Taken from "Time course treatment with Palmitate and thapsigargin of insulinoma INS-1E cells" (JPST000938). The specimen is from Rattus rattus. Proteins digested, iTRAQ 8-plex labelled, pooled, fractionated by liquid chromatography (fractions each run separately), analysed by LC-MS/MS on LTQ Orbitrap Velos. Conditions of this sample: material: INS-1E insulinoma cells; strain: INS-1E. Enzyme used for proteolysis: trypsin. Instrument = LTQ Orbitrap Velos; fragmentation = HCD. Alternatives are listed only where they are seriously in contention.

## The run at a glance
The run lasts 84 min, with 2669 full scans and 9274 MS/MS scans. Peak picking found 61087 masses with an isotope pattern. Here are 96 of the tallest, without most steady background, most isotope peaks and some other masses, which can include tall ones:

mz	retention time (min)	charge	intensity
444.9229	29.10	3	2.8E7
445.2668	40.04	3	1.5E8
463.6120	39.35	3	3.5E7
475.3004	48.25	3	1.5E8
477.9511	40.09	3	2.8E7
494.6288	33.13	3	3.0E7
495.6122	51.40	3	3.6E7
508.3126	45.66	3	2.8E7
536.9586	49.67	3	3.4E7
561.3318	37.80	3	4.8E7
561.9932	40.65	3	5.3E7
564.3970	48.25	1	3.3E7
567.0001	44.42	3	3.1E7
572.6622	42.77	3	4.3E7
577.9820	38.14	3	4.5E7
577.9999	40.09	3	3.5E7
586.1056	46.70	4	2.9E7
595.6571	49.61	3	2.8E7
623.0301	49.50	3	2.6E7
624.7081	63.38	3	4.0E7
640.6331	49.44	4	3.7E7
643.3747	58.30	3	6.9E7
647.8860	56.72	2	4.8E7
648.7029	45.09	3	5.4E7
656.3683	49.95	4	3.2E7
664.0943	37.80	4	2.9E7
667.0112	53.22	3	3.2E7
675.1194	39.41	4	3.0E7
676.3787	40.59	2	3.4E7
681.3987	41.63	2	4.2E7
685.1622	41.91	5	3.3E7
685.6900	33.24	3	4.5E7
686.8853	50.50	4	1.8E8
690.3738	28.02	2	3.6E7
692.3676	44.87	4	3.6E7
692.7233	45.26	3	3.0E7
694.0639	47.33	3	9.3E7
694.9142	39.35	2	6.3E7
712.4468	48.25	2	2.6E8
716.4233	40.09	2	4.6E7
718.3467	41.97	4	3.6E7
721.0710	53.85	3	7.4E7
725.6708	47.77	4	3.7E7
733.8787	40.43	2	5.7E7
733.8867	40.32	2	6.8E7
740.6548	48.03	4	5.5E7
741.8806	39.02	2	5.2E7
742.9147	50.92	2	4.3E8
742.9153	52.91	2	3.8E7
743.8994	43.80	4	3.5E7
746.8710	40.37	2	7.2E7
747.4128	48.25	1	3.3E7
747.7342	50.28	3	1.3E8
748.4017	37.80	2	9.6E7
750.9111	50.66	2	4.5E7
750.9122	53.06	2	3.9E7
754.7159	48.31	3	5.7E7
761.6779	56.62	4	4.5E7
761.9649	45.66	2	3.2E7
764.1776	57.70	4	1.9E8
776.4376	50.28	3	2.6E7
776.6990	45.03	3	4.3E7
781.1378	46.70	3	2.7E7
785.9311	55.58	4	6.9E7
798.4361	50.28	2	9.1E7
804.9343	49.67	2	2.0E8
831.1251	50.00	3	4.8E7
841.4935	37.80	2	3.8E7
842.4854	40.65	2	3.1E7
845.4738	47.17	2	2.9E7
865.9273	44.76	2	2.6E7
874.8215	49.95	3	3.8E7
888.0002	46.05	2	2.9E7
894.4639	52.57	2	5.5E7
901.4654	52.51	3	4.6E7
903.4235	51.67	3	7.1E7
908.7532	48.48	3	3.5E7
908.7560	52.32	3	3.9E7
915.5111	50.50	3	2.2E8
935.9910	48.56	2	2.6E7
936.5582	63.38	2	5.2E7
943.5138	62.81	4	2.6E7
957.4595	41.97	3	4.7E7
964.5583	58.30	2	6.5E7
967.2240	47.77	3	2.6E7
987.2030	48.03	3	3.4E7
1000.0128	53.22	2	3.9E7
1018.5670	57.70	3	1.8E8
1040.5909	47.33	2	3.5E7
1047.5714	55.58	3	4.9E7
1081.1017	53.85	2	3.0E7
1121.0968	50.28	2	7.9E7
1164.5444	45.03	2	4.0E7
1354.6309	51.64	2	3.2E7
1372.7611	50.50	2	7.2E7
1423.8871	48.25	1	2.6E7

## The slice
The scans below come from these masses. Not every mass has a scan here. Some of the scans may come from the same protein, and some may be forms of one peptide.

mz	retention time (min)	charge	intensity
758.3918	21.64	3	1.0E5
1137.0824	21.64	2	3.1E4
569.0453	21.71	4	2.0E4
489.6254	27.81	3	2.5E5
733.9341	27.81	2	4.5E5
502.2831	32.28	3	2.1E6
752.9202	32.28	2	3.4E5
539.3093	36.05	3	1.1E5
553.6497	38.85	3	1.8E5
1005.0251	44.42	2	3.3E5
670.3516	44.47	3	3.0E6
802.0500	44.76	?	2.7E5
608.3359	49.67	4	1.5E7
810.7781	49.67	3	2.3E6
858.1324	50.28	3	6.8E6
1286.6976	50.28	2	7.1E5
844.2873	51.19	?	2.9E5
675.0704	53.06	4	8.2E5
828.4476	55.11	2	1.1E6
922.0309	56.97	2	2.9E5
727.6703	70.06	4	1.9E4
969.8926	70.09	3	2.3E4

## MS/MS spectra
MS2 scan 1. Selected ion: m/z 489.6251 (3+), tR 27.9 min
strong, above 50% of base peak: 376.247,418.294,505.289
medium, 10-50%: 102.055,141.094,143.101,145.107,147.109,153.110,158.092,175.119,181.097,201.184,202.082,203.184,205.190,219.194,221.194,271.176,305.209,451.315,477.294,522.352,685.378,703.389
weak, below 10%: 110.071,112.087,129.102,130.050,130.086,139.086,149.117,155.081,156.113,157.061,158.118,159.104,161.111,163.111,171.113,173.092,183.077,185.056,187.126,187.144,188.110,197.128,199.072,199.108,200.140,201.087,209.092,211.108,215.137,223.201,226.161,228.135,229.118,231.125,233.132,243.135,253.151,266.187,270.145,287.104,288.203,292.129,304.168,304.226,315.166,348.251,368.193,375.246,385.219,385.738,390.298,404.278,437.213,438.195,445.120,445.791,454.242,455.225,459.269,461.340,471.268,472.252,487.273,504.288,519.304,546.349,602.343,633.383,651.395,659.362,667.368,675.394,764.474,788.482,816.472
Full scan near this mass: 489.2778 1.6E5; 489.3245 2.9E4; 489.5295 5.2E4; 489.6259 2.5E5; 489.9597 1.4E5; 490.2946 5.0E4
Fragment annotation: {"451.32": "y1", "226.16": "y1++", "522.35": "y2", "651.40": "y3", "764.47": "y4", "376.25": "b1", "505.29": "b2", "602.34": "b3", "703.39": "b4", "816.47": "b5", "633.38": "y3-H2O", "685.38": "b4-H2O", "348.25": "a1", "477.29": "a2", "675.39": "a4", "788.48": "a5", "102.06": "immonium E", "305.21": "tag ion"}
Match: (itraq8)-AEPTLEAK(itraq8)
Reliability: secure
Not ruled out: none found

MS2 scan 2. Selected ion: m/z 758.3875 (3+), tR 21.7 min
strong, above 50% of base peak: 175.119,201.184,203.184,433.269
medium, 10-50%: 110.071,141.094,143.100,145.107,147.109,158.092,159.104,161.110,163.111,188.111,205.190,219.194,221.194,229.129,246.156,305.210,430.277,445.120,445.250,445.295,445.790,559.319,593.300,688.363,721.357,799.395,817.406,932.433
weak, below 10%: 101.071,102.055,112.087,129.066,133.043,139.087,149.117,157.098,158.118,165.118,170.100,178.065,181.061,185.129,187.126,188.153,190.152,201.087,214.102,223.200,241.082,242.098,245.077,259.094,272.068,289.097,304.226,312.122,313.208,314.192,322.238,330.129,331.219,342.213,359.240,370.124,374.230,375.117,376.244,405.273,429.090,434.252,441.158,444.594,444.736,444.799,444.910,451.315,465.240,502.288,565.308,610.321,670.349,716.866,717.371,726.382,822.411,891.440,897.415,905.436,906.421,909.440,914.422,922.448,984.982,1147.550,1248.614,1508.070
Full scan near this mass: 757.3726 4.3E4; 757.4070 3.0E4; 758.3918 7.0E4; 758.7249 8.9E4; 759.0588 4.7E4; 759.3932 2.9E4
Fragment annotation: {"175.12": "y1", "246.16": "y2", "359.24": "y3", "430.28": "y4", "559.32": "y5", "688.36": "y6", "817.41": "y7", "932.43": "y8", "726.38": "y10++", "433.27": "b1", "593.30": "b2", "721.36": "b3", "822.41": "b4", "909.44": "b5", "922.45": "b10++", "158.09": "y1-NH3", "229.13": "y2-NH3", "342.21": "y3-NH3", "670.35": "y6-H2O", "799.40": "y7-H2O", "914.42": "y8-H2O", "405.27": "a1", "565.31": "a2", "312.12": "EEA-H2O internal", "330.13": "EEA internal", "101.07": "immonium Q", "102.06": "immonium E", "112.09": "immonium R-NH3", "133.04": "immonium C(cam)", "305.21": "tag ion"}
Match: (itraq8)-QC(cam)QTSK(itraq8)DEEEALAR
Reliability: secure
Not ruled out: none found

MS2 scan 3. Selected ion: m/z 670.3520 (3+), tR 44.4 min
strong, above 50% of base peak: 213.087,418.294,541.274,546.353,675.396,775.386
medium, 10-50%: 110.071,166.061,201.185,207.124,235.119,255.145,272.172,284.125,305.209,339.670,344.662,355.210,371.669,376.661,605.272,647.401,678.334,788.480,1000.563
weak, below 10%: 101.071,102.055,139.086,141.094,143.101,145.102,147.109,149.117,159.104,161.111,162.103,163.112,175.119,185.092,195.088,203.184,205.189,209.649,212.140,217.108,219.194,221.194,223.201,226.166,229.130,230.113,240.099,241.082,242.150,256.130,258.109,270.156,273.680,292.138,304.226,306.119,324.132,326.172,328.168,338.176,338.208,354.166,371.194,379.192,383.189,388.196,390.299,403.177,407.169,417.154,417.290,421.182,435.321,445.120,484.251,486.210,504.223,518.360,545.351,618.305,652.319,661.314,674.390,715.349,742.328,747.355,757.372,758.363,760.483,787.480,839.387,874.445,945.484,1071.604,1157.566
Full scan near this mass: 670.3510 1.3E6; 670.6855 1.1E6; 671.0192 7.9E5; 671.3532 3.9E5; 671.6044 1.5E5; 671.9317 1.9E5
Fragment annotation: {"175.12": "y1", "272.17": "y2", "605.27": "y5", "742.33": "y6", "371.67": "y6++", "839.39": "y7", "418.29": "b1", "546.35": "b2", "675.40": "b3", "788.48": "b4", "1000.56": "b6", "1071.60": "b7", "255.15": "y2-NH3", "355.21": "y3-CH4SO", "484.25": "y4-CH4SO", "541.27": "y5-CH4SO", "678.33": "y6-CH4SO", "339.67": "y6-CH4SO++", "775.39": "y7-CH4SO", "874.45": "y8-CH4SO", "945.48": "y9-CH4SO", "1157.57": "y11-CH4SO", "390.30": "a1", "518.36": "a2", "647.40": "a3", "760.48": "a4", "284.13": "PDA internal", "292.14": "PHG internal", "306.12": "HGE-H2O internal", "324.13": "HGE internal", "326.17": "LPD internal", "371.19": "QEL internal", "383.19": "PDAV internal", "421.18": "PHGE internal", "101.07": "immonium Q", "102.06": "immonium E", "110.07": "immonium H", "305.21": "tag ion"}
Match: (itraq8)-LQELPDAVPHGEM(ox)PR
Reliability: secure
Not ruled out: none found

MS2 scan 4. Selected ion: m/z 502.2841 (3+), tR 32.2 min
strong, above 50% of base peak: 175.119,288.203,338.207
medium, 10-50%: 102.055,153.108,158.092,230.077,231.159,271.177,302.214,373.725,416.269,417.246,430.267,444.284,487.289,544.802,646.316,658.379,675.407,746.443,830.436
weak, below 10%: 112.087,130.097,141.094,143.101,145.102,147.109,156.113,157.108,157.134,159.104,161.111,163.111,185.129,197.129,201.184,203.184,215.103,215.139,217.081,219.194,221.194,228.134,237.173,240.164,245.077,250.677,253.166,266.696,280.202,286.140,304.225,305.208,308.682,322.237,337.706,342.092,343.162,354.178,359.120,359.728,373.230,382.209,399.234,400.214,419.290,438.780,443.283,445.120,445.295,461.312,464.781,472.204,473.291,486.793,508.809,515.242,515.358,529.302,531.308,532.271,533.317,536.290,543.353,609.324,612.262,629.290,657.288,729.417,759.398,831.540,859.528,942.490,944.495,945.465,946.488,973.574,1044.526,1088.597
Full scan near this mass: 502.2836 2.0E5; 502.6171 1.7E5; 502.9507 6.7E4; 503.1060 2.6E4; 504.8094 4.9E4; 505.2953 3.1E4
Fragment annotation: {"175.12": "y1", "288.20": "y2", "417.25": "y3", "532.27": "y4", "646.32": "y5", "759.40": "y6", "830.44": "y7", "945.47": "y8", "1044.53": "y9", "461.31": "b1", "231.16": "b1++", "675.41": "b3", "338.21": "b3++", "746.44": "b4", "373.73": "b4++", "859.53": "b5", "430.27": "b5++", "973.57": "b6", "487.29": "b6++", "1088.60": "b7", "544.80": "b7++", "609.32": "b8++", "157.11": "y1-H2O", "158.09": "y1-NH3", "271.18": "y2-NH3", "399.23": "y3-H2O", "400.21": "y3-NH3", "515.24": "y4-NH3", "629.29": "y5-NH3", "543.35": "b2-NH3", "658.38": "b3-NH3", "729.42": "b4-NH3", "536.29": "b7-NH3++", "831.54": "a5", "157.13": "AL-CO internal", "185.13": "AL internal", "215.10": "VD internal", "217.08": "DE-CO internal", "228.13": "LN internal", "230.08": "ND internal", "245.08": "DE internal", "286.14": "VDA internal", "343.16": "LND internal", "359.12": "NDE internal", "472.20": "LNDE internal", "102.06": "immonium E", "112.09": "immonium R-NH3", "305.21": "tag ion"}
Match: (itraq8)-RVDALNDEIR
Reliability: secure
Not ruled out: none found

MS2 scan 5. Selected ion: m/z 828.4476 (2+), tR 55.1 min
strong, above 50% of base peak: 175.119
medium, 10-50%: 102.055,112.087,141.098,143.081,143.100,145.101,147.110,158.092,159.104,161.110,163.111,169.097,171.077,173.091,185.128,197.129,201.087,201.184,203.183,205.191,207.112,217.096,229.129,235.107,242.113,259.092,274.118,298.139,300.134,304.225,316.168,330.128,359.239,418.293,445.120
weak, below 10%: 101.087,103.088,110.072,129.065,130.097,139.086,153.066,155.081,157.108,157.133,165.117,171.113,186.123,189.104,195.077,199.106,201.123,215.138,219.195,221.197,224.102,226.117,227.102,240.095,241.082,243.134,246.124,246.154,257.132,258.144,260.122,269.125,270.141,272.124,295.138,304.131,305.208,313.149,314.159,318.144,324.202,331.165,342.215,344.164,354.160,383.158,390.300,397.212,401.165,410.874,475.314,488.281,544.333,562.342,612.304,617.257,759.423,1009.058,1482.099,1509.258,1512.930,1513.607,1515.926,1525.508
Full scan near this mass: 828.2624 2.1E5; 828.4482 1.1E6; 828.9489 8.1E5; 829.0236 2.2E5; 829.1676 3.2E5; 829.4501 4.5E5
Fragment annotation: {"175.12": "y1", "246.15": "y2", "359.24": "y3", "488.28": "y4", "418.29": "b1", "475.31": "b2", "562.34": "b3", "157.11": "y1-H2O", "158.09": "y1-NH3", "229.13": "y2-NH3", "342.22": "y3-NH3", "544.33": "b3-H2O", "390.30": "a1", "242.11": "STA-H2O internal", "260.12": "STA internal", "272.12": "AAE internal", "330.13": "AEE internal", "401.17": "AAEE internal", "102.06": "immonium E", "112.09": "immonium R-NH3", "305.21": "tag ion"}
Match: (itraq8)-LGSFSTAAEELAR
Reliability: secure
Not ruled out: none found

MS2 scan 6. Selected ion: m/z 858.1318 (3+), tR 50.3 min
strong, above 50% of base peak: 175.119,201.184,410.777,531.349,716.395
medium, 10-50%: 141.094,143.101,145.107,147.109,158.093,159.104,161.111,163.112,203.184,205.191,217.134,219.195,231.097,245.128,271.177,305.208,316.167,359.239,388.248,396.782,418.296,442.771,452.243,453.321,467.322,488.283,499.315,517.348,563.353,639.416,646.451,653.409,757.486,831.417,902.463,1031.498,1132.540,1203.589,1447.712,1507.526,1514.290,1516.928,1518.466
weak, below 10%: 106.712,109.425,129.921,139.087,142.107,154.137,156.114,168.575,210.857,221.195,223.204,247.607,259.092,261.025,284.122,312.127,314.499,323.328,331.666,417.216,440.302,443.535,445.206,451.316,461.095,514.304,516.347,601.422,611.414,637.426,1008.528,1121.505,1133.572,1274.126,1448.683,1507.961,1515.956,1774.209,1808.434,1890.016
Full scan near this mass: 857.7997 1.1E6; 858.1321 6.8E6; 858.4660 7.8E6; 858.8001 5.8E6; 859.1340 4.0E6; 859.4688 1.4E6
Fragment annotation: {"175.12": "y1", "359.24": "y3", "488.28": "y4", "716.40": "y6", "831.42": "y7", "902.46": "y8", "1031.50": "y9", "1132.54": "y10", "1203.59": "y11", "1447.71": "y13", "452.24": "b1", "442.77": "b2++", "499.32": "b3++", "563.35": "b4++", "158.09": "y1-NH3", "271.18": "y2-NH3", "316.17": "PFA internal", "417.22": "PFAT internal", "305.21": "tag ion"}
Match: (itraq8)-M(ox)K(itraq8)LQPFATEADVEEALR
Reliability: secure
Not ruled out: none found

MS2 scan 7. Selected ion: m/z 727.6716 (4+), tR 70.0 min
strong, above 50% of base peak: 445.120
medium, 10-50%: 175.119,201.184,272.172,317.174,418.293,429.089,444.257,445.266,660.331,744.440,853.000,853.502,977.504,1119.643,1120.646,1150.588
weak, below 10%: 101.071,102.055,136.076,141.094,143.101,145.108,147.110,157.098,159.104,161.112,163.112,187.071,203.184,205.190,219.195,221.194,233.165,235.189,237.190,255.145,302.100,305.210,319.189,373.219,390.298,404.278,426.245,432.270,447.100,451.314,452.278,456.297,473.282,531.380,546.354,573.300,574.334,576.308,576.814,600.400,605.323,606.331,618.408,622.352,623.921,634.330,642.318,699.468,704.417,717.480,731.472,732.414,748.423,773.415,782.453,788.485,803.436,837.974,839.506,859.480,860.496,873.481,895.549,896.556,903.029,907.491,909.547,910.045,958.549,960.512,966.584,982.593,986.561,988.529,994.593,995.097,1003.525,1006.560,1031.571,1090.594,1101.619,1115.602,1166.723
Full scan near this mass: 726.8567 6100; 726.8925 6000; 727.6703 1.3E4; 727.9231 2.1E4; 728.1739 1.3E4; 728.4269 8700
Fragment annotation: {"175.12": "y1", "272.17": "y2", "373.22": "y3", "444.26": "y4", "573.30": "y5", "660.33": "y6", "773.42": "y7", "977.50": "y9", "1090.59": "y10", "418.29": "b1", "531.38": "b2", "618.41": "b3", "717.48": "b4", "623.92": "b6++", "788.49": "b9++", "853.00": "b10++", "909.55": "b11++", "994.59": "b13++", "255.15": "y2-NH3", "426.25": "y4-H2O", "642.32": "y6-H2O", "600.40": "b3-H2O", "699.47": "b4-H2O", "390.30": "a1", "859.48": "PK(itraq8)VDD internal", "988.53": "PK(itraq8)VDDE internal", "102.06": "immonium E", "305.21": "tag ion", "853.50": "b10++ 13C", "860.50": "PK(itraq8)VDD internal 13C", "910.05": "b11++ 13C", "995.10": "b13++ 13C"}
Match: (itraq8)-ILSVPK(itraq8)VDDEILGFISEATPR
Reliability: secure
Not ruled out: none found

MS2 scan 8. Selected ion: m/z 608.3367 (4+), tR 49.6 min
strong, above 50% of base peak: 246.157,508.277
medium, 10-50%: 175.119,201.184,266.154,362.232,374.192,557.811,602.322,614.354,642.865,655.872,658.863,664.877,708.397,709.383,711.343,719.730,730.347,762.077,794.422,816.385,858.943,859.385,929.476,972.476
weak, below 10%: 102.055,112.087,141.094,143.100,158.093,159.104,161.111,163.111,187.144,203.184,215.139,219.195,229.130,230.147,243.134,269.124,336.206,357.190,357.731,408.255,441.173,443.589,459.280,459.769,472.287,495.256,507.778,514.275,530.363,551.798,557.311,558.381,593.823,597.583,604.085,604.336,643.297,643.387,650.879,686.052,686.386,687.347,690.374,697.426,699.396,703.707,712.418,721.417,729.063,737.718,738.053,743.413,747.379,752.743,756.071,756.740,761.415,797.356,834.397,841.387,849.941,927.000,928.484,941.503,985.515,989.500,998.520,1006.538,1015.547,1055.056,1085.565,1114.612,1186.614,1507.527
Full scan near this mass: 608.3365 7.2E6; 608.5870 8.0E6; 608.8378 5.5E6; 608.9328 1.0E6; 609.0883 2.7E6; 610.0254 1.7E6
Fragment annotation: {"175.12": "y1", "246.16": "y2", "266.15": "y4++", "747.38": "y6", "374.19": "y6++", "989.50": "y8", "495.26": "y8++", "551.80": "y9++", "602.32": "y10++", "658.86": "y11++", "708.40": "y12++", "794.42": "y14++", "858.94": "y15++", "690.37": "y18+++", "362.23": "b1", "357.73": "b4++", "1015.55": "b7", "508.28": "b7++", "1114.61": "b8", "557.81": "b8++", "614.35": "b9++", "664.88": "b10++", "721.42": "b11++", "686.05": "b16+++", "729.06": "b17+++", "752.74": "b18+++", "158.09": "y1-NH3", "229.13": "y2-NH3", "357.19": "y3-H2O", "514.28": "y4-NH3", "730.35": "y6-NH3", "859.39": "y7-NH3", "972.48": "y8-NH3", "1085.57": "y9-NH3", "1186.61": "y10-NH3", "699.40": "y12-H2O++", "849.94": "y15-H2O++", "928.48": "y16-NH3++", "697.43": "b4-NH3", "998.52": "b7-NH3", "655.87": "b10-H2O++", "712.42": "b11-H2O++", "530.36": "a3", "604.09": "parent-NH3++++", "187.14": "LT-CO internal", "215.14": "LT internal", "243.13": "LE internal", "102.06": "immonium E", "112.09": "immonium R-NH3", "604.34": "parent-NH3++++ 13C", "686.39": "b16+++ 13C"}
Match: (itraq8)-GPVREGDVLTLLESEREAR
Reliability: secure
Not ruled out: none found

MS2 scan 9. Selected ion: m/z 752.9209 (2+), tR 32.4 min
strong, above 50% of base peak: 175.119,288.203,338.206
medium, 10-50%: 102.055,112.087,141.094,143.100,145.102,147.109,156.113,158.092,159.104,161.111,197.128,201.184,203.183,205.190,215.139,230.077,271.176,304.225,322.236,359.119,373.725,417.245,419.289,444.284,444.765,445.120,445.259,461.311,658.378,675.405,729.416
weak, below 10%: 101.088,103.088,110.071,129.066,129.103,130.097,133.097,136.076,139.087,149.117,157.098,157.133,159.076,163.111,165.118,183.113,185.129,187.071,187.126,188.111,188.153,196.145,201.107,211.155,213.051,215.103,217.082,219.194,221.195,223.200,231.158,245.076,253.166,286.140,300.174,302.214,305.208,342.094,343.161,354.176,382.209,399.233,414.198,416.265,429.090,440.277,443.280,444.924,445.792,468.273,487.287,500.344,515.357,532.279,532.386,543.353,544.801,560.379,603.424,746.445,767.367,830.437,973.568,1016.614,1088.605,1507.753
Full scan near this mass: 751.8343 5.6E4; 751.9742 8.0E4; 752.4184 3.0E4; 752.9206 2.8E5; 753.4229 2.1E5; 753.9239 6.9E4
The same neutral mass as scan 4, at another charge and at about the same time. Shared peaks include that scan's b6++, b7, b7++, y1, y2, y3, y4 and y7.
Fragment annotation: {"175.12": "y1", "288.20": "y2", "417.25": "y3", "532.28": "y4", "830.44": "y7", "461.31": "b1", "560.38": "b2", "675.41": "b3", "746.45": "b4", "973.57": "b6", "487.29": "b6++", "1088.61": "b7", "544.80": "b7++", "158.09": "y1-NH3", "271.18": "y2-NH3", "399.23": "y3-H2O", "543.35": "b2-NH3", "658.38": "b3-NH3", "729.42": "b4-NH3", "532.39": "a2", "286.14": "VDA internal", "343.16": "LND internal", "359.12": "NDE internal", "414.20": "DALN internal", "102.06": "immonium E", "112.09": "immonium R-NH3", "305.21": "tag ion"}
Match: (itraq8)-RVDALNDEIR
Reliability: secure
Not ruled out: none found

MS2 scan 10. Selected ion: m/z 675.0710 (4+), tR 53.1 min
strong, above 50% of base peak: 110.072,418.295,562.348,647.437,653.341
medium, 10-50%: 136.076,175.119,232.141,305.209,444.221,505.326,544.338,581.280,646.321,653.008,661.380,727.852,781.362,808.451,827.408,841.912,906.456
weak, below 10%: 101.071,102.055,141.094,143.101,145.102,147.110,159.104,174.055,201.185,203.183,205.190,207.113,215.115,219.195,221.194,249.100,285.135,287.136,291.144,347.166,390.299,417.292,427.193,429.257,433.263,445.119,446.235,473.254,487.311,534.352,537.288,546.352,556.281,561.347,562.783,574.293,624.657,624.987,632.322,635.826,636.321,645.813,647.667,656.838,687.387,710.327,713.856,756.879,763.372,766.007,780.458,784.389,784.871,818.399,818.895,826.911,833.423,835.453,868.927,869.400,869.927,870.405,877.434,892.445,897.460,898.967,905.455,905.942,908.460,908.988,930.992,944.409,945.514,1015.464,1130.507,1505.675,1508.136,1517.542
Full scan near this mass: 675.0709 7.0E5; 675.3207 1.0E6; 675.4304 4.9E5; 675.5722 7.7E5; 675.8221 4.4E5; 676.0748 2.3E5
Fragment annotation: {"175.12": "y1", "232.14": "y2", "347.17": "y3", "444.22": "y4", "581.28": "y5", "291.14": "y5++", "710.33": "y6", "781.36": "y7", "944.41": "y8", "1015.46": "y9", "1130.51": "y10", "418.30": "b1", "546.35": "b2", "661.38": "b3", "808.45": "b4", "945.51": "b5", "473.25": "b5++", "537.29": "b6++", "646.32": "b7++", "727.85": "b8++", "784.39": "b9++", "841.91": "b10++", "877.43": "b11++", "215.12": "y2-NH3", "427.19": "y4-NH3", "868.93": "b11-NH3++", "390.30": "a1", "780.46": "a4", "285.14": "FH internal", "101.07": "immonium Q", "102.06": "immonium E", "110.07": "immonium H", "136.08": "immonium Y", "305.21": "tag ion"}
Match: (itraq8)-LQDFHQW(diox)YLDAYAEHPDGR
Reliability: probable
Not ruled out: none found

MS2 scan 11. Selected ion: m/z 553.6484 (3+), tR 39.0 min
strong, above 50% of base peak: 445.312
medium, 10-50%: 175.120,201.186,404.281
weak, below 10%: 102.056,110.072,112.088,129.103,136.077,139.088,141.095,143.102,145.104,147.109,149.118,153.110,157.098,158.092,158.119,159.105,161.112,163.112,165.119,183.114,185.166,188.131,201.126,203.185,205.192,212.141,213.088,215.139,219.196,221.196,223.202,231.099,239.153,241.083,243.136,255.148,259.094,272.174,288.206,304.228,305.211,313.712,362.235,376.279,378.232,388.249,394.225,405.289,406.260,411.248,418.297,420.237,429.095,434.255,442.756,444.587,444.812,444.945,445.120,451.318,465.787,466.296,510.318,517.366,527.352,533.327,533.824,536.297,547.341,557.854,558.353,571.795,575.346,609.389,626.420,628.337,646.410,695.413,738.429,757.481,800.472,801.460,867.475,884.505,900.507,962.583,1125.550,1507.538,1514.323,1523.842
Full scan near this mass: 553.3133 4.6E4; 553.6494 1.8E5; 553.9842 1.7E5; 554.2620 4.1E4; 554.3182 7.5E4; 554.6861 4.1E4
Fragment annotation: {"175.12": "y1", "272.17": "y2", "527.35": "y4", "626.42": "y5", "313.71": "y5++", "378.23": "y6++", "884.51": "y7", "442.76": "y7++", "571.80": "y9++", "628.34": "y10++", "404.28": "b1", "517.37": "b2", "646.41": "b3", "158.09": "y1-NH3", "255.15": "y2-NH3", "411.25": "y3-NH3", "510.32": "y4-NH3", "609.39": "y5-NH3", "738.43": "y6-NH3", "867.48": "y7-NH3", "1125.55": "y9-NH3", "376.28": "a1", "102.06": "immonium E", "112.09": "immonium R-NH3", "305.21": "tag ion", "405.29": "b1 13C"}
Match: (itraq8)-VIEEEEVVRPR
Reliability: secure
Not ruled out: none found

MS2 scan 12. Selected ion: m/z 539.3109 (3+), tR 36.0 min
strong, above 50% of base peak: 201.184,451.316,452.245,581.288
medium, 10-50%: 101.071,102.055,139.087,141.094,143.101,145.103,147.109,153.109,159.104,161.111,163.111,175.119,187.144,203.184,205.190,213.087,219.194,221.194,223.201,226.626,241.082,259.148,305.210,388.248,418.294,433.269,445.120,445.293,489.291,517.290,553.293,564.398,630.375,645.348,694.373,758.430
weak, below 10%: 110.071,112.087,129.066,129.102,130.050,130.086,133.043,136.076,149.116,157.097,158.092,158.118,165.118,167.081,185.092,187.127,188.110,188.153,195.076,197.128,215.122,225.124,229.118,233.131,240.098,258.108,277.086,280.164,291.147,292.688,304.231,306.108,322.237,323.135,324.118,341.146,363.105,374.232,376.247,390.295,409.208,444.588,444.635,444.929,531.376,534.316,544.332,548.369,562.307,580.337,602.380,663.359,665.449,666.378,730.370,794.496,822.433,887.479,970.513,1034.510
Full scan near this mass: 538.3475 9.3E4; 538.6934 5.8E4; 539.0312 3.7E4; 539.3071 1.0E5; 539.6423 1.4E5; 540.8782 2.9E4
Fragment annotation: {"451.32": "y1", "564.40": "y2", "665.45": "y3", "794.50": "y4", "452.25": "b1", "581.29": "b2", "694.37": "b3", "822.43": "b4", "517.29": "b2-CH4SO", "630.38": "b3-CH4SO", "758.43": "b4-CH4SO", "887.48": "b5-CH4SO", "1034.51": "b6-H2O", "553.29": "a2", "666.38": "a3", "101.07": "immonium Q", "102.06": "immonium E", "305.21": "tag ion"}
Match: (itraq8)-M(ox)ELQETIK(itraq8)
Reliability: secure
Not ruled out: none found

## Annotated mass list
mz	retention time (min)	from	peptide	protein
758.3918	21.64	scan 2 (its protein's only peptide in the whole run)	(itraq8)-QC(cam)QTSK(itraq8)DEEEALAR	Cwf19l1 (rests on one peptide)
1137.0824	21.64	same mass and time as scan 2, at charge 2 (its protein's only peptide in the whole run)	(itraq8)-QC(cam)QTSK(itraq8)DEEEALAR	Cwf19l1 (rests on one peptide)
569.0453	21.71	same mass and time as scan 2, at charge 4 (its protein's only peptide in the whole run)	(itraq8)-QC(cam)QTSK(itraq8)DEEEALAR	Cwf19l1 (rests on one peptide)
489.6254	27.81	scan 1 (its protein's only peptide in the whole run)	(itraq8)-AEPTLEAK(itraq8)	Sec16a (rests on one peptide)
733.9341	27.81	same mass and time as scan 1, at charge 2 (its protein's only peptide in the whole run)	(itraq8)-AEPTLEAK(itraq8)	Sec16a (rests on one peptide)
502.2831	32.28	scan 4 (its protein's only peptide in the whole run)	(itraq8)-RVDALNDEIR	Smc3 (rests on one peptide)
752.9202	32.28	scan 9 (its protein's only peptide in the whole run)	(itraq8)-RVDALNDEIR	Smc3 (rests on one peptide)
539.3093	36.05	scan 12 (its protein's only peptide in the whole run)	(itraq8)-M(ox)ELQETIK(itraq8)	Ndufa6 (rests on one peptide)
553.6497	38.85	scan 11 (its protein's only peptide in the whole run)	(itraq8)-VIEEEEVVRPR	Znfx1 (rests on one peptide)
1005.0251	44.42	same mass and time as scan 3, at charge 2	(itraq8)-LQELPDAVPHGEM(ox)PR	Mcm5
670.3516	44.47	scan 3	(itraq8)-LQELPDAVPHGEM(ox)PR	Mcm5
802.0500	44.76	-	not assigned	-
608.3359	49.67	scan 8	(itraq8)-GPVREGDVLTLLESEREAR	Rps28
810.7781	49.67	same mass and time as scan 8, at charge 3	(itraq8)-GPVREGDVLTLLESEREAR	Rps28
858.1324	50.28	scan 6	(itraq8)-M(ox)K(itraq8)LQPFATEADVEEALR	Mcm5
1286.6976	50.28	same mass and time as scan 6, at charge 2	(itraq8)-M(ox)K(itraq8)LQPFATEADVEEALR	Mcm5
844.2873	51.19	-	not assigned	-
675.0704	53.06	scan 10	(itraq8)-LQDFHQW(diox)YLDAYAEHPDGR	Ncaph2
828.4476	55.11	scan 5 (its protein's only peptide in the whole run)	(itraq8)-LGSFSTAAEELAR	Dab2ip (rests on one peptide)
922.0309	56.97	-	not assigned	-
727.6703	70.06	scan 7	(itraq8)-ILSVPK(itraq8)VDDEILGFISEATPR	Tmpo
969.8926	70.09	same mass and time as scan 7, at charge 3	(itraq8)-ILSVPK(itraq8)VDDEILGFISEATPR	Tmpo

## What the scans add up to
- Scans 3 and 6: 2 peptides of DNA replication licensing factor MCM5 (Mcm5, A0ABK0M285, Rattus norvegicus). These scans cover residues 229-243 and 626-642 of its 752 residues.